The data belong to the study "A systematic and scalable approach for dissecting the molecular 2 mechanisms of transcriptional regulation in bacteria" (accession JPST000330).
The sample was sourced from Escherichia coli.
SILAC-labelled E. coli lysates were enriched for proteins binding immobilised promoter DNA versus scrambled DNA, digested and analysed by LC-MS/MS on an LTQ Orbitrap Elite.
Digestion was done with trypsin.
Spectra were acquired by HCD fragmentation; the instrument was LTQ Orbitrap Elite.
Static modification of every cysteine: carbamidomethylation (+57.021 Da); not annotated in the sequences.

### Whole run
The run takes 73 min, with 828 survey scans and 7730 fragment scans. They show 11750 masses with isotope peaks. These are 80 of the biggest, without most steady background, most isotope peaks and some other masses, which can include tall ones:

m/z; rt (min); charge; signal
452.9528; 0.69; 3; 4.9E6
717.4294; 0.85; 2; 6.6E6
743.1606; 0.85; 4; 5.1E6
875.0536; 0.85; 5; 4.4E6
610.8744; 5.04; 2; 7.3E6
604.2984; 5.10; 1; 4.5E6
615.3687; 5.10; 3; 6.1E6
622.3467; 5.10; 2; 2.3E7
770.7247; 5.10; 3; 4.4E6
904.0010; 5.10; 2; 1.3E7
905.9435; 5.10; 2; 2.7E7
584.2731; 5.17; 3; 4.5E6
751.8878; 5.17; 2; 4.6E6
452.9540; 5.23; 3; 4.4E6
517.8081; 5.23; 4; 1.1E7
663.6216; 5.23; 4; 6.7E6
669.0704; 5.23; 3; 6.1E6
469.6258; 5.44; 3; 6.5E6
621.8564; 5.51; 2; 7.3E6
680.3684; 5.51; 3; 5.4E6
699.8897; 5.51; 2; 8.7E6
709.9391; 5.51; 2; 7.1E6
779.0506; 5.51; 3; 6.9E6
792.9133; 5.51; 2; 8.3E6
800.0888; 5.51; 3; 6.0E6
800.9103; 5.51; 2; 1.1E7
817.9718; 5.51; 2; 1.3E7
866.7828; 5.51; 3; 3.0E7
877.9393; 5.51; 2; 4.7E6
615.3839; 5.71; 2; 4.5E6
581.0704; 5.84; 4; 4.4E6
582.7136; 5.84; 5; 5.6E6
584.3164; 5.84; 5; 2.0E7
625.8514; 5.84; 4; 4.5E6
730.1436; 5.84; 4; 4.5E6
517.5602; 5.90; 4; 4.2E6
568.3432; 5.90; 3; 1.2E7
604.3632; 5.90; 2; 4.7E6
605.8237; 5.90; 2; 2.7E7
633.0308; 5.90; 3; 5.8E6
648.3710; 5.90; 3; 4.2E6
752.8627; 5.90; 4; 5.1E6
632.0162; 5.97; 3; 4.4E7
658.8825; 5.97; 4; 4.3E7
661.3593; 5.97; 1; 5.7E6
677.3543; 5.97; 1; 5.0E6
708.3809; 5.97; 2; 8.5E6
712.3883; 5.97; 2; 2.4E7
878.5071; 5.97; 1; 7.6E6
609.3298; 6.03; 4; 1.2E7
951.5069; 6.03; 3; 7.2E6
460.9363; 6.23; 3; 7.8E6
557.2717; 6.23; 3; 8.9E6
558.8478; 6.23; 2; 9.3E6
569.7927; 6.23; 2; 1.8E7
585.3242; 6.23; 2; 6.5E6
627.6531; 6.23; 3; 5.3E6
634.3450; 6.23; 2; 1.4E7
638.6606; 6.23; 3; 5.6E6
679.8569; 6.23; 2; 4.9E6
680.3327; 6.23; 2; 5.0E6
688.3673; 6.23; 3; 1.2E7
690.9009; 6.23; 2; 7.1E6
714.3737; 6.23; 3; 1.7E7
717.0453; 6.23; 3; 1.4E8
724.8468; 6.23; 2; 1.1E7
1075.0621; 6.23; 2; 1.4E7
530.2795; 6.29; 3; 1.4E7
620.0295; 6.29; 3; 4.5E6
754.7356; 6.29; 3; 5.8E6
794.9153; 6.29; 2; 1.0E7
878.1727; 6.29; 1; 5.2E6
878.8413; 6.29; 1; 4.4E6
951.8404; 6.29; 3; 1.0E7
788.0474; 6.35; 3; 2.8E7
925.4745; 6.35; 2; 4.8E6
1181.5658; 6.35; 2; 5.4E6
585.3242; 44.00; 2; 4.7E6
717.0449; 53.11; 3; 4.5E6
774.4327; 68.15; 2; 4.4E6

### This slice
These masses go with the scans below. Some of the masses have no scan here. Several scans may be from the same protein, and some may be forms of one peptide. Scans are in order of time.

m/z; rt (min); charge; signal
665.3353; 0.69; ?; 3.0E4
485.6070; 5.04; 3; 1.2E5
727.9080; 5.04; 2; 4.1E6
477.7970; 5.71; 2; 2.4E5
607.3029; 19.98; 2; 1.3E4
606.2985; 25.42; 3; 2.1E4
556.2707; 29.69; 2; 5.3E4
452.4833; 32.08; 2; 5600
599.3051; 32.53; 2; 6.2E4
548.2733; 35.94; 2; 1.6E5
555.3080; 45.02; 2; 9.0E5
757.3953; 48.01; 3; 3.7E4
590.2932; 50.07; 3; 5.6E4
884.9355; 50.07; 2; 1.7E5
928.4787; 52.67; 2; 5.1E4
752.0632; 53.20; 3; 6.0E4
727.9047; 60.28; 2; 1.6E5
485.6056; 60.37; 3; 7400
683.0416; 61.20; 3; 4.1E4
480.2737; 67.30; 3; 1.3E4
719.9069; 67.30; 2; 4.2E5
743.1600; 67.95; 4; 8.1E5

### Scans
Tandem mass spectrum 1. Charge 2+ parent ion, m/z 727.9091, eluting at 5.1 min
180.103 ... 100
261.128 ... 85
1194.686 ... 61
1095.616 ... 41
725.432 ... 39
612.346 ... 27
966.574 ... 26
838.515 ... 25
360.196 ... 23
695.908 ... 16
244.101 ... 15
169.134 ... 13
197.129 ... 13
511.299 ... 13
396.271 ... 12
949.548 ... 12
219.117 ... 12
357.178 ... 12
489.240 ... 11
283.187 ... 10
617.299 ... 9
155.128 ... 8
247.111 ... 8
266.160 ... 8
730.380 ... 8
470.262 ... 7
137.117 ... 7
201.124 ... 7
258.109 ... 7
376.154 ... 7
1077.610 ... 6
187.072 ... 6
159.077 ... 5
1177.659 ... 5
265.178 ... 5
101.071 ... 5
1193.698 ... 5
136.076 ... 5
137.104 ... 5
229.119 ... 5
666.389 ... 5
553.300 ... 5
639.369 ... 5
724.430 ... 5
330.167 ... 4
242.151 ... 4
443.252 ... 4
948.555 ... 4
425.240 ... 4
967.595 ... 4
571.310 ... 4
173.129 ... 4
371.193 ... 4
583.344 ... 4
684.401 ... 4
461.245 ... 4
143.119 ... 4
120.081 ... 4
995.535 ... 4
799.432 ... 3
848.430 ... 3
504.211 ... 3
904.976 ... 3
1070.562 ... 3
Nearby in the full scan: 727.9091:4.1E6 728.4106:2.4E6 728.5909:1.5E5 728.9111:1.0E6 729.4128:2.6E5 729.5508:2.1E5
Explained peaks: 101.071 [immonium Q] | 137.117 [y1-H2O] | 155.128 [y1] | 197.129 [b2-CH4SO] | 201.124 [internal VE-CO] | 219.117 [internal M[+15.9949]V-CO] | 229.119 [internal VE] | 242.151 [internal QI] | 247.111 [internal M[+15.9949]V] | 258.109 [internal EQ] | 261.128 [b2] | 265.178 [y2-H2O] | 266.160 [y2-NH3] | 283.187 [y2] | 330.167 [internal LTD] | 357.178 [internal VEQ] | 360.196 [b3] | 371.193 [internal EQI] | 376.154 [internal M[+15.9949]VE] | 396.271 [y3] | 425.240 [b4-CH4SO] | 443.252 [internal ILTD] | 461.245 [a4] | 470.262 [internal VEQI] | 489.240 [b4] | 504.211 [internal M[+15.9949]VEQ] | 511.299 [y4] | 553.300 [b5-CH4SO] | 612.346 [y5] | 617.299 [b5] | 666.389 [b6-CH4SO] | 695.908 [prec-CH4SO++] | 725.432 [y6] | 730.380 [b6] | 838.515 [y7] | 948.555 [y8-H2O] | 949.548 [y8-NH3] | 966.574 [y8] | 1077.610 [y9-H2O] | 1095.616 [y9] | 1177.659 [y10-NH3] | 1194.686 [y10]
Candidate peptides:
- LM[+15.9949]VEQILTDLQK[+8.0142], 0.90
Protein: UDP-glucose 4-epimerase (galE, P09147)

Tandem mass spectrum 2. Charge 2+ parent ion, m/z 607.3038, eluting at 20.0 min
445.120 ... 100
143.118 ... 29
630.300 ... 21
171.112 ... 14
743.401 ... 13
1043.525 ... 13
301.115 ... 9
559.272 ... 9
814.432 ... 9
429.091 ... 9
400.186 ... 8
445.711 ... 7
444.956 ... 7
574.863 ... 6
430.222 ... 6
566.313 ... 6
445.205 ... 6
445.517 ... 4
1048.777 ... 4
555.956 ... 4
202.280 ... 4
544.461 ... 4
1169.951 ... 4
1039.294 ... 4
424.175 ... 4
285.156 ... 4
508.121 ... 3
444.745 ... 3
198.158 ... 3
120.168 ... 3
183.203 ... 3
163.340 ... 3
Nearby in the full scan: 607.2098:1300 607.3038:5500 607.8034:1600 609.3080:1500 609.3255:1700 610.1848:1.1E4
Explained peaks: 143.118 [a2] | 171.112 [b2] | 285.156 [b3] | 301.115 [internal NDA] | 400.186 [b4] | 430.222 [y3] | 559.272 [y4] | 630.300 [y5] | 814.432 [y7]
Candidate peptides:
- AVNDAIAEM[+15.9949]QK[+8.0142], 0.99
Protein: L-cystine-binding protein TcyJ (tcyJ, P0AEM9)

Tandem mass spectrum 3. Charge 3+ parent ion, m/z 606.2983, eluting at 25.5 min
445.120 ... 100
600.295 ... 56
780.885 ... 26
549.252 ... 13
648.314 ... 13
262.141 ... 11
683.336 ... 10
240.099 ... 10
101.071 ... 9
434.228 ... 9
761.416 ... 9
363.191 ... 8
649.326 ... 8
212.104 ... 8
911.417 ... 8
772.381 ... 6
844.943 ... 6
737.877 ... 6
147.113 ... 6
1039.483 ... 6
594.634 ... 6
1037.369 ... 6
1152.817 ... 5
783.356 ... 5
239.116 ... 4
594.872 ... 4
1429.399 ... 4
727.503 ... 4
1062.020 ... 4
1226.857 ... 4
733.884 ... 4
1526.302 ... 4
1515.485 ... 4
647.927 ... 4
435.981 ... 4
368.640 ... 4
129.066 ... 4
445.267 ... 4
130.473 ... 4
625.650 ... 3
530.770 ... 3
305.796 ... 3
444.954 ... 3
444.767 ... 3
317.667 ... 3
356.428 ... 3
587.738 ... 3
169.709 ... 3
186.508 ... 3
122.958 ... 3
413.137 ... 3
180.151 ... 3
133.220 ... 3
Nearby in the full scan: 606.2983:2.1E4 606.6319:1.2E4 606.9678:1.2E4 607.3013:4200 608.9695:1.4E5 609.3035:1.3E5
Explained peaks: 101.071 [a1] | 147.113 [y1] | 239.116 [b2-H2O] | 240.099 [b2-NH3] | 262.141 [y2] | 363.191 [y3] | 434.228 [y4] | 549.252 [y5] | 600.295 [prec-H2O+++] | 648.314 [y6] | 683.336 [b12-H2O++] | 761.416 [y7] | 772.381 [y14-NH3++] | 780.885 [y14++]
Candidate peptides:
- QQSNDRAQQIVDATDK, 0.99
Protein: Transaldolase B (talB, P0A871)

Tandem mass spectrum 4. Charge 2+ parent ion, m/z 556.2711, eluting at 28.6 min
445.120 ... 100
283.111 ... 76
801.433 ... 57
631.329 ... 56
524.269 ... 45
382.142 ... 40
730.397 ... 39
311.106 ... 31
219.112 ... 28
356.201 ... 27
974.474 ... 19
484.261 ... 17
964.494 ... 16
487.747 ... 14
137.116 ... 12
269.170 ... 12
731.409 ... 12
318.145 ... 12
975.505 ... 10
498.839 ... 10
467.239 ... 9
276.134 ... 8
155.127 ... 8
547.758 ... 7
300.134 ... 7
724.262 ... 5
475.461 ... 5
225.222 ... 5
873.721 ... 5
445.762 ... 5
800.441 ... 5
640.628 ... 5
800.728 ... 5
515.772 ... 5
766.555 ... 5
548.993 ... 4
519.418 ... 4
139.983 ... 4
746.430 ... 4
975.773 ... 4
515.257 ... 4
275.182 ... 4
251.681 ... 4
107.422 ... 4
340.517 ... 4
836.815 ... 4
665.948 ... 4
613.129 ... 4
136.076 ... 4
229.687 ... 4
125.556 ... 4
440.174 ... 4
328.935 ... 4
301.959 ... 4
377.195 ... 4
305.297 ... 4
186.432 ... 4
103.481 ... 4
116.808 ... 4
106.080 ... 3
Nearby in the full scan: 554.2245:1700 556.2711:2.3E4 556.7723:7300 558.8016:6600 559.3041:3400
Explained peaks: 136.076 [immonium Y] | 137.116 [y1-H2O] | 155.127 [y1] | 269.170 [y3] | 276.134 [internal FQ] | 283.111 [a2] | 311.106 [b2] | 318.145 [b3-CH4SO] | 356.201 [y4] | 382.142 [b3] | 467.239 [y5-NH3] | 484.261 [y5] | 524.269 [prec-CH4SO++] | 547.758 [prec-NH3++] | 631.329 [y6] | 730.397 [y7] | 801.433 [y8] | 964.494 [y9]
Candidate peptides:
- M[+15.9949]YAVFQSGGK[+8.0142], 0.99
Protein: Large ribosomal subunit protein bL21 (rplU, P0AG49)

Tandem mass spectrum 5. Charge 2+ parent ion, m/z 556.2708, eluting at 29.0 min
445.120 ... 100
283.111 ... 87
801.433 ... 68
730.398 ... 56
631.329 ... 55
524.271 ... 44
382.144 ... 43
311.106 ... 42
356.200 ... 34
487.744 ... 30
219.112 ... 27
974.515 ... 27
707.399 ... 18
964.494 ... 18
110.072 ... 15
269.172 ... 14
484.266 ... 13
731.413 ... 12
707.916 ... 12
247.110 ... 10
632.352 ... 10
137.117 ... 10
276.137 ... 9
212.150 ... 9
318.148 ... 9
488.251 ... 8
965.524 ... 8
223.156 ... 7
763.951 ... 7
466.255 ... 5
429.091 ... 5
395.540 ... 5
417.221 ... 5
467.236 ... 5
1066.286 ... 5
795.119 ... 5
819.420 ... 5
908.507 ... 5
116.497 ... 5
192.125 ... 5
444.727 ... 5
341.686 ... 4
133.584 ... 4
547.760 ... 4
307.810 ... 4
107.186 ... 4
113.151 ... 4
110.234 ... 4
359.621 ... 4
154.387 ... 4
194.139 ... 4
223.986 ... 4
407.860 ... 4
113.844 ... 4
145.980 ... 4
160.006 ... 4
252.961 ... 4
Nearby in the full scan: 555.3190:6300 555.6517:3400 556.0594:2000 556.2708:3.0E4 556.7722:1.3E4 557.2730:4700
The same precursor as scan 4 and at about the same time. The peaks in common include that scan's b3, y3, y4, y5, y6, y7, y8 and y9.
Explained peaks: 137.117 [y1-H2O] | 194.139 [y2-H2O] | 212.150 [y2] | 247.110 [b2-CH4SO] | 269.172 [y3] | 276.137 [internal FQ] | 283.111 [a2] | 311.106 [b2] | 356.200 [y4] | 382.144 [b3] | 466.255 [y5-H2O] | 467.236 [y5-NH3] | 484.266 [y5] | 524.271 [prec-CH4SO++] | 547.760 [prec-NH3++] | 631.329 [y6] | 730.398 [y7] | 801.433 [y8] | 964.494 [y9]
Candidate peptides:
- M[+15.9949]YAVFQSGGK[+8.0142], 0.99
Protein: Large ribosomal subunit protein bL21 (rplU, P0AG49)

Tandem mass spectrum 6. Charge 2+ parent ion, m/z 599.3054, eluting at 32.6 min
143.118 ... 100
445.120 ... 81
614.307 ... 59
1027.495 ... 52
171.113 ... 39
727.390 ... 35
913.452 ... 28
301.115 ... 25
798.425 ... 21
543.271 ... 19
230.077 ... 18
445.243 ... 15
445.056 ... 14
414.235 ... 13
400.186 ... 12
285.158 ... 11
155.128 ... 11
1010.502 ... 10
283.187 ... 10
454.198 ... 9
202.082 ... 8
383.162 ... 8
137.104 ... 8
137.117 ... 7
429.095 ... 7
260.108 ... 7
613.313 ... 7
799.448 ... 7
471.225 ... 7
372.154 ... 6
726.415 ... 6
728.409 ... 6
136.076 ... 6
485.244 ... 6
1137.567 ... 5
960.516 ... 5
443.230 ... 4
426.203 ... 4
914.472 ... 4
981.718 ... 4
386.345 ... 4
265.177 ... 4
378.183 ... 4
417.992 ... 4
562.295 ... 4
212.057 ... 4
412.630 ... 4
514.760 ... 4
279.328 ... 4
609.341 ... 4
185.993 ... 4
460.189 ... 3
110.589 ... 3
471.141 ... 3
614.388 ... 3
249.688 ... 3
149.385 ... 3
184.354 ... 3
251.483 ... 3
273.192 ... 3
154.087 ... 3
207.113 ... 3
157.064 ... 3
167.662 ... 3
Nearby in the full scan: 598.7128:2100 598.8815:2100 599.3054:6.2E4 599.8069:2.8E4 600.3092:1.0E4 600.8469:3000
Relative to scan 2, this peptide measures about 16.00 Da lighter. Recurring here: scan 2's b2, b3 and b4. Moved by the same mass: scan 2's y4 to 543.271, y5 to 614.307, y7 to 798.425.
Explained peaks: 137.117 [y1-H2O] | 143.118 [a2] | 155.128 [y1] | 171.113 [b2] | 202.082 [internal ND-CO] | 230.077 [internal ND] | 260.108 [internal MQ] | 265.177 [y2-H2O] | 283.187 [y2] | 285.158 [b3] | 301.115 [internal NDA] | 383.162 [b4-NH3] | 400.186 [b4] | 454.198 [b5-NH3] | 460.189 [internal AEMQ] | 471.225 [b5] | 543.271 [y4] | 614.307 [y5] | 727.390 [y6] | 798.425 [y7] | 913.452 [y8] | 1027.495 [y9]
Candidate peptides:
- AVNDAIAEMQK[+8.0142], 0.99
Protein: L-cystine-binding protein TcyJ (tcyJ, P0AEM9)

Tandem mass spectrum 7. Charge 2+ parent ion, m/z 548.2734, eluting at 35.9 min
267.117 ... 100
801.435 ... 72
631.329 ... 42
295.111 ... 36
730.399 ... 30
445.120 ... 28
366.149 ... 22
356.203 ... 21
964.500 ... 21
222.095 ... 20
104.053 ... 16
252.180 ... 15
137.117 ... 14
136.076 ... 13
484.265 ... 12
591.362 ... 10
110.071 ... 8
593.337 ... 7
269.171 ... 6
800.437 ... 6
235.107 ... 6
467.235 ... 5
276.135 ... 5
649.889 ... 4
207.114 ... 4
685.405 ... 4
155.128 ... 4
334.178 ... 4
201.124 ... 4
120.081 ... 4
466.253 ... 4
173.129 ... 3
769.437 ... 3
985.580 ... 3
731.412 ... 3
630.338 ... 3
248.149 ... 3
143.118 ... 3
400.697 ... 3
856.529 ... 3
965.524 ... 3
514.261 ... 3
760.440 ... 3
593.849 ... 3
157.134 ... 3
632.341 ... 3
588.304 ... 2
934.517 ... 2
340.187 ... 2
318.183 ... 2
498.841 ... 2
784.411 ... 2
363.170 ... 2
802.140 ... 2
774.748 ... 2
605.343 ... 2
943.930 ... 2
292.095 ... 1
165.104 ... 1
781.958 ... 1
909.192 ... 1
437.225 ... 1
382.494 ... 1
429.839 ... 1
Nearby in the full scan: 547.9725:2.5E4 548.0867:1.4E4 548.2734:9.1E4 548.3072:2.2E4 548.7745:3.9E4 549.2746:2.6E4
Against scan 5, the neutral mass is about 15.99 Da lighter. The peaks in common include scan 5's y3, y4, y5, y6, y7, y8 and y9. Moved by the same mass: scan 5's b2 to 295.111, b3 to 366.149.
Explained peaks: 104.053 [immonium M] | 120.081 [immonium F] | 136.076 [immonium Y] | 137.117 [y1-H2O] | 155.128 [y1] | 207.114 [internal YA-CO] | 235.107 [internal YA] | 267.117 [a2] | 269.171 [y3] | 276.135 [internal FQ] | 295.111 [b2] | 318.183 [internal AVF] | 334.178 [internal YAV] | 356.203 [y4] | 366.149 [b3] | 466.253 [y5-H2O] | 467.235 [y5-NH3] | 484.265 [y5] | 631.329 [y6] | 730.399 [y7] | 784.411 [y8-NH3] | 801.435 [y8] | 964.500 [y9]
Candidate peptides:
- MYAVFQSGGK[+8.0142], 0.99
Protein: Large ribosomal subunit protein bL21 (rplU, P0AG49)

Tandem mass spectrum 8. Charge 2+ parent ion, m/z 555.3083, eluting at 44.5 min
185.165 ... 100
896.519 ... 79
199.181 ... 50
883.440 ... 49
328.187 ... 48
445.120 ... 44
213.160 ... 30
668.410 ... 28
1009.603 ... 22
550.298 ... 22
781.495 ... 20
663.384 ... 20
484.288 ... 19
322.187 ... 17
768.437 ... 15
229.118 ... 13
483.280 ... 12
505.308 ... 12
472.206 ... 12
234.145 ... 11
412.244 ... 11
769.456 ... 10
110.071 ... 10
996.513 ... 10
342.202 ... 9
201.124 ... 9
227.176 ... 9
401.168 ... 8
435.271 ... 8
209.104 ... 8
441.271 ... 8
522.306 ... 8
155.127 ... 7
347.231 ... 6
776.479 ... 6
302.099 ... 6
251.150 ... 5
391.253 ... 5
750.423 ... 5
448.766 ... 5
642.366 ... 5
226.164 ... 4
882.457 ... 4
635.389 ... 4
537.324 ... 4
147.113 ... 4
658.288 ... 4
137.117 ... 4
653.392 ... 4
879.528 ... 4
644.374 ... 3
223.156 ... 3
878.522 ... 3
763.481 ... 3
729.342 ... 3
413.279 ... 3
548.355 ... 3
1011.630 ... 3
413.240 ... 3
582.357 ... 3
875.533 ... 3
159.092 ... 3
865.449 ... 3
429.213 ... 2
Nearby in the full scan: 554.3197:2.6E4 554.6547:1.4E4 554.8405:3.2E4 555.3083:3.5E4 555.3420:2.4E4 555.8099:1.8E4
Explained peaks: 137.117 [y1-H2O] | 155.127 [y1] | 159.092 [immonium W] | 199.181 [a2] | 226.164 [y2] | 227.176 [b2] | 342.202 [b3] | 412.244 [y3] | 483.280 [y4] | 653.392 [y6] | 883.440 [y8]
Candidate peptides:
- LIDDAVAWAK[+8.0142], 0.99
Protein: Transaldolase B (talB, P0A871)

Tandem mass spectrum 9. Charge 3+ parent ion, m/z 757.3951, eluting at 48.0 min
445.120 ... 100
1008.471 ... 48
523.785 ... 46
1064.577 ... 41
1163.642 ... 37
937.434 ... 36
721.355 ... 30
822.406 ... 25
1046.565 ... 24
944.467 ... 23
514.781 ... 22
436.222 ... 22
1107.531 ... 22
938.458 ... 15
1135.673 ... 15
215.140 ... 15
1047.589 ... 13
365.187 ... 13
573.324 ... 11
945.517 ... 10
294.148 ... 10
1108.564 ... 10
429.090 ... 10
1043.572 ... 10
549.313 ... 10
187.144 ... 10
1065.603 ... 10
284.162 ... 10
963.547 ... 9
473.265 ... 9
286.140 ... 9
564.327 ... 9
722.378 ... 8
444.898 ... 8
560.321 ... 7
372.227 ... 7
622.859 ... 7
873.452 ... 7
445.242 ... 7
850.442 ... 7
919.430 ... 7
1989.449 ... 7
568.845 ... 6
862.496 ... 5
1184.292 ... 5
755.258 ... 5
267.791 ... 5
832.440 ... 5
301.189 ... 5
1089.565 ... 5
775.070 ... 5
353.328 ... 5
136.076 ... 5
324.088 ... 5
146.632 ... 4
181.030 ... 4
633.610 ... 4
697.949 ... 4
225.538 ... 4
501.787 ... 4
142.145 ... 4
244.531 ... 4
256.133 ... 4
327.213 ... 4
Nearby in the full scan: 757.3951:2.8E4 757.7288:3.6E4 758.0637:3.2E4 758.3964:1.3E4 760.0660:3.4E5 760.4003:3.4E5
Explained peaks: 136.076 [immonium Y] | 187.144 [a2] | 215.140 [b2] | 284.162 [b3-H2O] | 286.140 [internal VAD] | 294.148 [y2] | 301.189 [y3-CH4SO] | 365.187 [y3] | 372.227 [y4-CH4SO] | 436.222 [y4] | 473.265 [b8-H2O++] | 523.785 [b9-H2O++] | 549.313 [y5] | 573.324 [b10-H2O++] | 622.859 [b11-H2O++] | 721.355 [y7] | 822.406 [y8] | 919.430 [y9-H2O] | 937.434 [y9] | 944.467 [y10-CH4SO] | 945.517 [b8-H2O] | 1008.471 [y10] | 1046.565 [b9-H2O] | 1064.577 [b9] | 1107.531 [y11] | 1163.642 [b10]
Candidate peptides:
- LTSLRQYTTVVADTGDIAAM[+15.9949]K, 0.99
Protein: Transaldolase B (talB, P0A871)

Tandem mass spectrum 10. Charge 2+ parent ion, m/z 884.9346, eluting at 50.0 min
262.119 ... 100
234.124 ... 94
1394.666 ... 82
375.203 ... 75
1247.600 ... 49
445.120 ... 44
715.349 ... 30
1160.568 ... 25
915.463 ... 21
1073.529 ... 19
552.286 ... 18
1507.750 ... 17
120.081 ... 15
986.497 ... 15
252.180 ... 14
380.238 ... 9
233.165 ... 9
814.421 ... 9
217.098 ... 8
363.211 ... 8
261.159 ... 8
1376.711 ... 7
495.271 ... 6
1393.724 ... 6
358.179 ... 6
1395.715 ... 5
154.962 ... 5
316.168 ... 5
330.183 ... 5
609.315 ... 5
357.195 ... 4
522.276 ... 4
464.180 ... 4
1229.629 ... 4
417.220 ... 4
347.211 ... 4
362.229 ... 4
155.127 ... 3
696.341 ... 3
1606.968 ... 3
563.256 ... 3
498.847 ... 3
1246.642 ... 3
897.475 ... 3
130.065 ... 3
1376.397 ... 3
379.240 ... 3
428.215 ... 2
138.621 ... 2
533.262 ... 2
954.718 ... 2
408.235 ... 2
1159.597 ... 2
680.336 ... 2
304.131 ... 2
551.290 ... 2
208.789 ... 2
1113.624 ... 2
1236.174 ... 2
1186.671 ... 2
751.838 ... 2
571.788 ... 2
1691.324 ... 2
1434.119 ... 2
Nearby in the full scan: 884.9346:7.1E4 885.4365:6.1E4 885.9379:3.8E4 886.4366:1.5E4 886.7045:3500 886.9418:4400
Explained peaks: 120.081 [immonium F] | 155.127 [y1] | 233.165 [internal FI-CO] | 234.124 [a2] | 252.180 [y2] | 261.159 [internal FI] | 262.119 [b2] | 347.211 [a3] | 357.195 [b3-H2O] | 358.179 [b3-NH3] | 362.229 [y3-H2O] | 363.211 [y3-NH3] | 375.203 [b3] | 380.238 [y3] | 464.180 [internal YGDQ] | 495.271 [y4] | 522.276 [b4] | 552.286 [y5] | 571.788 [y11-H2O++] | 696.341 [b6] | 715.349 [y6] | 814.421 [y7] | 915.463 [y8] | 986.497 [y9] | 1073.529 [y10] | 1160.568 [y11] | 1247.600 [y12] | 1394.666 [y13] | 1507.750 [y14]
Candidate peptides:
- NFIFSSSATVYGDQPK[+8.0142], 0.99
Protein: UDP-glucose 4-epimerase (galE, P09147)

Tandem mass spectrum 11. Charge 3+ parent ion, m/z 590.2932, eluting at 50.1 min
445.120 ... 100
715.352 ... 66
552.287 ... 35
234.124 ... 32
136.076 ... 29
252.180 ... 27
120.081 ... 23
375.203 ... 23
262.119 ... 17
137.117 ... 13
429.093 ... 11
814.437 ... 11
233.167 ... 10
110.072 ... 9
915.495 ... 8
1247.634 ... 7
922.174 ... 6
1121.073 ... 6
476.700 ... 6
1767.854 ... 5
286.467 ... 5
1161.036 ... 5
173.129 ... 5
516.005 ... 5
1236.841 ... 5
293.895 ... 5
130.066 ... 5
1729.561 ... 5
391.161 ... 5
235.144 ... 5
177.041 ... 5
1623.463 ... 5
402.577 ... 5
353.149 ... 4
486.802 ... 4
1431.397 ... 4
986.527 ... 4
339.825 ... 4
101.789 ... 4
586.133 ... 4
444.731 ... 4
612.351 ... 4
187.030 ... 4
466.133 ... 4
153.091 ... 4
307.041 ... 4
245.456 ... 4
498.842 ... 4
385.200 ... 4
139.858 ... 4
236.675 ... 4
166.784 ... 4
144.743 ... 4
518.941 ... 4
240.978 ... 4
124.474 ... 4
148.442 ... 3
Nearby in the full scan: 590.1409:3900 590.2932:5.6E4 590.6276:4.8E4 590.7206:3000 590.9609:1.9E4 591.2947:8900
The same neutral mass as scan 10, at another charge and at about the same time. The peaks in common include scan 10's b2, b3, y2, y5 and y6.
Explained peaks: 120.081 [immonium F] | 136.076 [immonium Y] | 137.117 [y1-H2O] | 234.124 [a2] | 252.180 [y2] | 262.119 [b2] | 375.203 [b3] | 552.287 [y5] | 715.352 [y6]
Candidate peptides:
- NFIFSSSATVYGDQPK[+8.0142], 0.90
Protein: UDP-glucose 4-epimerase (galE, P09147)

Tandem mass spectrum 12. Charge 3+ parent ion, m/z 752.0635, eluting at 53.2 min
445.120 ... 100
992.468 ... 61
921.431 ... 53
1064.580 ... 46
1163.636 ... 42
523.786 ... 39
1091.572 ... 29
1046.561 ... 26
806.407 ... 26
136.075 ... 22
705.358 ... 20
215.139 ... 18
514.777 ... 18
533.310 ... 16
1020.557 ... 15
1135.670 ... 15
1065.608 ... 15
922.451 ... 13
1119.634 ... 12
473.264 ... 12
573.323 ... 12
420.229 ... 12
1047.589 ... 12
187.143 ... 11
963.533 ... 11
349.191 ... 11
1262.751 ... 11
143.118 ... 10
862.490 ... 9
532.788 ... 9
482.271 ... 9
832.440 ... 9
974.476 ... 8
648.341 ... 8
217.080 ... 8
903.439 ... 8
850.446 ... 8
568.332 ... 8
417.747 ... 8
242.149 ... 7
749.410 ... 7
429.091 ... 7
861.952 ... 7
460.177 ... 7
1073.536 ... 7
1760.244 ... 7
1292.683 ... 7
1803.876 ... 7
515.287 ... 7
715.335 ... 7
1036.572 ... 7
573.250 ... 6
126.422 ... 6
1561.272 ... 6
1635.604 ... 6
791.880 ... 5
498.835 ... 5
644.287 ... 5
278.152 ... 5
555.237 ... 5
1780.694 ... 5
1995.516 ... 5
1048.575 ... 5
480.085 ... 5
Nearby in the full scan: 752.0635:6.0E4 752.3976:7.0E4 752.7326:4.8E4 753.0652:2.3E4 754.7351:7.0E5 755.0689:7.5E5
Compared with scan 9, the neutral mass is about 15.99 Da lighter. Recurring here: scan 9's b2, b9 and b10. Shifted by that mass: scan 9's y2 to 278.152, y3 to 349.191, y4 to 420.229, y5 to 533.310, y7 to 705.358.
Explained peaks: 136.075 [immonium Y] | 187.143 [a2] | 215.139 [b2] | 217.080 [internal DT] | 278.152 [y2] | 349.191 [y3] | 420.229 [y4] | 473.264 [b8-H2O++] | 482.271 [b8++] | 523.786 [b9-H2O++] | 532.788 [b9++] | 533.310 [y5] | 573.323 [b10-H2O++] | 648.341 [y6] | 705.358 [y7] | 806.407 [y8] | 862.490 [b7] | 903.439 [y9-H2O] | 921.431 [y9] | 963.533 [b8] | 974.476 [y10-H2O] | 992.468 [y10] | 1036.572 [a9] | 1046.561 [b9-H2O] | 1064.580 [b9] | 1073.536 [y11-H2O] | 1163.636 [b10]
Candidate peptides:
- LTSLRQYTTVVADTGDIAAMK, 0.99
Protein: Transaldolase B (talB, P0A871)

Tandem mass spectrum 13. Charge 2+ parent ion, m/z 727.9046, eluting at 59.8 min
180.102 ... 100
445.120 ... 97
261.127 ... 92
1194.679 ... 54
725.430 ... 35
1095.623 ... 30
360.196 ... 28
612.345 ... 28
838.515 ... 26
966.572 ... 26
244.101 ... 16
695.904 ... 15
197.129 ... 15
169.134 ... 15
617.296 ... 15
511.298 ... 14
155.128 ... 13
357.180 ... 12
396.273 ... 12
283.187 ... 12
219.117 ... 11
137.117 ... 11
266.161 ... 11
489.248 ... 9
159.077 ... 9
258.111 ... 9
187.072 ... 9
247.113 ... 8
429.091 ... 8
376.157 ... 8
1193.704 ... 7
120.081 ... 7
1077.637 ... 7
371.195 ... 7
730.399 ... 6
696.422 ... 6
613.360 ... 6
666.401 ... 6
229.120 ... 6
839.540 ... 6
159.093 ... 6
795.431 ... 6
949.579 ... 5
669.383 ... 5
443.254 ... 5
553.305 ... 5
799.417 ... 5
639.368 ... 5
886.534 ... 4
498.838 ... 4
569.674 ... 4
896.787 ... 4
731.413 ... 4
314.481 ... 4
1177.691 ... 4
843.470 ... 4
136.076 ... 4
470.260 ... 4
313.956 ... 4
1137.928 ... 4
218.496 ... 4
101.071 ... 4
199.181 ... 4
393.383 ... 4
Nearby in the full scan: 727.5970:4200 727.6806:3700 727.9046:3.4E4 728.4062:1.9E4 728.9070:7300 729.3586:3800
The same precursor as scan 1, but 55 min later. Shared peaks include that scan's y3, y4, y5, y6, y7, y8, y9 and y10.
Explained peaks: 101.071 [immonium Q] | 137.117 [y1-H2O] | 155.128 [y1] | 197.129 [b2-CH4SO] | 219.117 [internal M[+15.9949]V-CO] | 229.120 [internal VE] | 247.113 [internal M[+15.9949]V] | 258.111 [internal EQ] | 261.127 [b2] | 266.161 [y2-NH3] | 283.187 [y2] | 357.180 [internal VEQ] | 360.196 [b3] | 371.195 [internal EQI] | 376.157 [internal M[+15.9949]VE] | 396.273 [y3] | 443.254 [internal ILTD] | 470.260 [internal VEQI] | 511.298 [y4] | 612.345 [y5] | 617.296 [b5] | 695.904 [prec-CH4SO++] | 725.430 [y6] | 838.515 [y7] | 843.470 [b7] | 966.572 [y8] | 1095.623 [y9] | 1194.679 [y10]
Candidate peptides:
- LM[+15.9949]VEQILTDLQK[+8.0142], 0.99
Protein: UDP-glucose 4-epimerase (galE, P09147)

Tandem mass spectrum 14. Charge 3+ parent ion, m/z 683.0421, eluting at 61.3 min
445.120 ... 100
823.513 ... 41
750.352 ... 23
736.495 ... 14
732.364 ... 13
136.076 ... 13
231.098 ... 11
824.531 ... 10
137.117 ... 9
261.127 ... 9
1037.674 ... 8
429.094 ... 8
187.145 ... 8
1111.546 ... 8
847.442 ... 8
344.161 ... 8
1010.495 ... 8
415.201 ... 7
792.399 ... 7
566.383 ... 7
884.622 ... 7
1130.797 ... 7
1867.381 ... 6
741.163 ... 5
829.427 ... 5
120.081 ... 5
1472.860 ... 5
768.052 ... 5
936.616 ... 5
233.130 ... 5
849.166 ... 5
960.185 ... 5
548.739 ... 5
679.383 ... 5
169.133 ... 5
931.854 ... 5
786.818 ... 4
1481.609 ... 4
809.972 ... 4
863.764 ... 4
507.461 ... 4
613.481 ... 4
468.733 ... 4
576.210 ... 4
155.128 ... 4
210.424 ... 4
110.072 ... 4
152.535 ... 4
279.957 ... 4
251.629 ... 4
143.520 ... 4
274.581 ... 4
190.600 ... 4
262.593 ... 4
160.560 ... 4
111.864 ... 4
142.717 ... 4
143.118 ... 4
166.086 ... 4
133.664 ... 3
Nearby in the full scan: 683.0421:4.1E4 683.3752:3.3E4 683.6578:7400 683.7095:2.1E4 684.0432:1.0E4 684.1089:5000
Explained peaks: 120.081 [immonium F] | 136.076 [immonium Y] | 137.117 [y1-H2O] | 155.128 [y1] | 415.201 [b3] | 566.383 [y5] | 732.364 [b13-H2O++] | 736.495 [y7] | 750.352 [b6] | 823.513 [y8]
Candidate peptides:
- K[+8.0142]YDFSTPYTISGIQALVK[+8.0142], 0.80
Protein: L-cystine-binding protein TcyJ (tcyJ, P0AEM9), if the peptide is right

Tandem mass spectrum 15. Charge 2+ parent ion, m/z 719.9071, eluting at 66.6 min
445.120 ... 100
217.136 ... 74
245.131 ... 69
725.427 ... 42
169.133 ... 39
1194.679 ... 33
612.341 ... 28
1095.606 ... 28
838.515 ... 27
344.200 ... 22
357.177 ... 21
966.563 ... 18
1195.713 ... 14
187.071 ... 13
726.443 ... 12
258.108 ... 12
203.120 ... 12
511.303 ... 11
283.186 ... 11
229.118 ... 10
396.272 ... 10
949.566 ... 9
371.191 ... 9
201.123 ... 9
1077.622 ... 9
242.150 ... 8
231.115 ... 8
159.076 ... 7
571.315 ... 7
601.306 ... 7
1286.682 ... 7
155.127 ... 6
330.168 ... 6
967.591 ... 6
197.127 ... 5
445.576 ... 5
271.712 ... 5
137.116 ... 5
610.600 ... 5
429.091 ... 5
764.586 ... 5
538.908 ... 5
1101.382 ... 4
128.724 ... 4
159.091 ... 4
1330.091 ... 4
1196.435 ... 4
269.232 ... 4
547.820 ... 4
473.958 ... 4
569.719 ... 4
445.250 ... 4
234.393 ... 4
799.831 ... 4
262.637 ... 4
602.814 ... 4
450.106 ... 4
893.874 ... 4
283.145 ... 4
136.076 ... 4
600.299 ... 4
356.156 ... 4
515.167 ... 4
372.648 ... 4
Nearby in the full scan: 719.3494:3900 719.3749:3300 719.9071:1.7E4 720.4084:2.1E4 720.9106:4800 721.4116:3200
Relative to scan 13, the neutral mass is about 15.99 Da lighter. Shared peaks include scan 13's y3, y4, y5, y6, y7, y8, y9 and y10. Moved by the same mass: scan 13's b2 to 245.131, b3 to 344.200, b5 to 601.306.
Explained peaks: 137.116 [y1-H2O] | 155.127 [y1] | 201.123 [internal VE-CO] | 203.120 [internal MV-CO] | 217.136 [a2] | 229.118 [internal VE] | 231.115 [internal MV] | 242.150 [internal QI] | 245.131 [b2] | 258.108 [internal EQ] | 283.186 [y2] | 330.168 [internal LTD] | 344.200 [b3] | 357.177 [internal VEQ] | 371.191 [internal EQI] | 396.272 [y3] | 511.303 [y4] | 601.306 [b5] | 612.341 [y5] | 725.427 [y6] | 838.515 [y7] | 966.563 [y8] | 1077.622 [y9-H2O] | 1095.606 [y9] | 1194.679 [y10]
Candidate peptides:
- LMVEQILTDLQK[+8.0142], 0.99
Protein: UDP-glucose 4-epimerase (galE, P09147)

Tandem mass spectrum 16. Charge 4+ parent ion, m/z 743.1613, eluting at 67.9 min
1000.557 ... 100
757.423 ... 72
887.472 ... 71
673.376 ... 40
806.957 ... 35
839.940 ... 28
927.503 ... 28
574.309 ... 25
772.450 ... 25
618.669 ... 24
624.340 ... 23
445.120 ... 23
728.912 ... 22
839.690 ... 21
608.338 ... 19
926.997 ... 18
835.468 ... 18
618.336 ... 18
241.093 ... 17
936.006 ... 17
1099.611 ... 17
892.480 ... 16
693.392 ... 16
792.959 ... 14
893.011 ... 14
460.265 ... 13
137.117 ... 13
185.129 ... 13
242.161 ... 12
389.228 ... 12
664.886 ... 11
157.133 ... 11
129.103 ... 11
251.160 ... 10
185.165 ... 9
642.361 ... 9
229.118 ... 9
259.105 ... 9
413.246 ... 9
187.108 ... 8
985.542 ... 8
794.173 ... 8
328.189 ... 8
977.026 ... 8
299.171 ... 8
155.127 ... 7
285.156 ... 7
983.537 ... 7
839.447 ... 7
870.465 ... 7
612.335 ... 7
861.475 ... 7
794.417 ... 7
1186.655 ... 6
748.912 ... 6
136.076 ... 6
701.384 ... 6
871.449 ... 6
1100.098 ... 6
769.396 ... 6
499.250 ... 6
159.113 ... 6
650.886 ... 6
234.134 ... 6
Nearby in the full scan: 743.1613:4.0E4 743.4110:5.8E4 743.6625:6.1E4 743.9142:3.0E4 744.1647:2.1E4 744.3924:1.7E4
Explained peaks: 136.076 [immonium Y] | 137.117 [y1-H2O] | 155.127 [y1] | 157.133 [a2] | 159.113 [internal SV-CO] | 185.129 [b2] | 187.108 [internal SV] | 229.118 [internal LD] | 241.093 [internal GNS-H2O] | 242.161 [y2] | 251.160 [internal NK[+8.0142]] | 259.105 [internal GNS] | 285.156 [internal NLG] | 299.171 [b3] | 328.189 [y6-H2O++] | 389.228 [y3] | 413.246 [b8++] | 460.265 [y4] | 574.309 [y5] | 608.338 [b11++] | 624.340 [b19+++] | 664.886 [b12++] | 673.376 [y6] | 693.392 [b13++] | 728.912 [b14++] | 748.912 [b15-NH3++] | 757.423 [b15++] | 772.450 [y7] | 806.957 [b16++] | 835.468 [b17++] | 887.472 [y8] | 926.997 [b19-H2O++] | 927.503 [b19-H2O++ isotope] | 936.006 [b19++] | 977.026 [b20-NH3++] | 983.537 [y9-NH3] | 985.542 [b20++] | 1000.557 [y9] | 1186.655 [y11]
Candidate peptides:
- LANK[+8.0142]PGVHIYNLGAGVGNSVLDVVNAFSK[+8.0142], 0.99
Protein: UDP-glucose 4-epimerase (galE, P09147)

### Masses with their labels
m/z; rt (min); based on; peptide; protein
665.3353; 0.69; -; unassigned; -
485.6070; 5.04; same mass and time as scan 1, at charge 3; LM[+15.9949]VEQILTDLQK[+8.0142]; galE
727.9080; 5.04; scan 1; LM[+15.9949]VEQILTDLQK[+8.0142]; galE
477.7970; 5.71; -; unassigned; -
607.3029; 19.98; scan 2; AVNDAIAEM[+15.9949]QK[+8.0142]; tcyJ
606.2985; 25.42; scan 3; QQSNDRAQQIVDATDK; talB
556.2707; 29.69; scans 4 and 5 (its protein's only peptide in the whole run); M[+15.9949]YAVFQSGGK[+8.0142]; rplU (rests on one peptide)
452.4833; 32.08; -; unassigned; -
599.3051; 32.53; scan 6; AVNDAIAEMQK[+8.0142]; tcyJ
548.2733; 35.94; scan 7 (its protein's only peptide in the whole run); MYAVFQSGGK[+8.0142]; rplU (rests on one peptide)
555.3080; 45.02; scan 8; LIDDAVAWAK[+8.0142]; talB
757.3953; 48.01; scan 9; LTSLRQYTTVVADTGDIAAM[+15.9949]K; talB
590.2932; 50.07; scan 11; NFIFSSSATVYGDQPK[+8.0142]; galE
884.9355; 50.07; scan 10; NFIFSSSATVYGDQPK[+8.0142]; galE
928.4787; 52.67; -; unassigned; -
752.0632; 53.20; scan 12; LTSLRQYTTVVADTGDIAAMK; talB
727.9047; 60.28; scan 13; LM[+15.9949]VEQILTDLQK[+8.0142]; galE
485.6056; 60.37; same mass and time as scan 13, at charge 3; LM[+15.9949]VEQILTDLQK[+8.0142]; galE
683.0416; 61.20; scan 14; K[+8.0142]YDFSTPYTISGIQALVK[+8.0142] (uncertain); tcyJ, if the peptide is right
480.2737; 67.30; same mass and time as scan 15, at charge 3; LMVEQILTDLQK[+8.0142]; galE
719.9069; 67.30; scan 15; LMVEQILTDLQK[+8.0142]; galE
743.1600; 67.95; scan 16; LANK[+8.0142]PGVHIYNLGAGVGNSVLDVVNAFSK[+8.0142]; galE

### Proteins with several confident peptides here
- Scans 1, 10, 11, 13, 15 and 16: 3 peptides of UDP-glucose 4-epimerase (galE, P09147). These scans cover residues 118-133, 154-165 and 250-278 of its 338 residues.
- Scans 3, 8, 9 and 12: 3 peptides of Transaldolase B (talB, P0A871). These scans cover residues 5-25 and 51-76 of its 317 residues.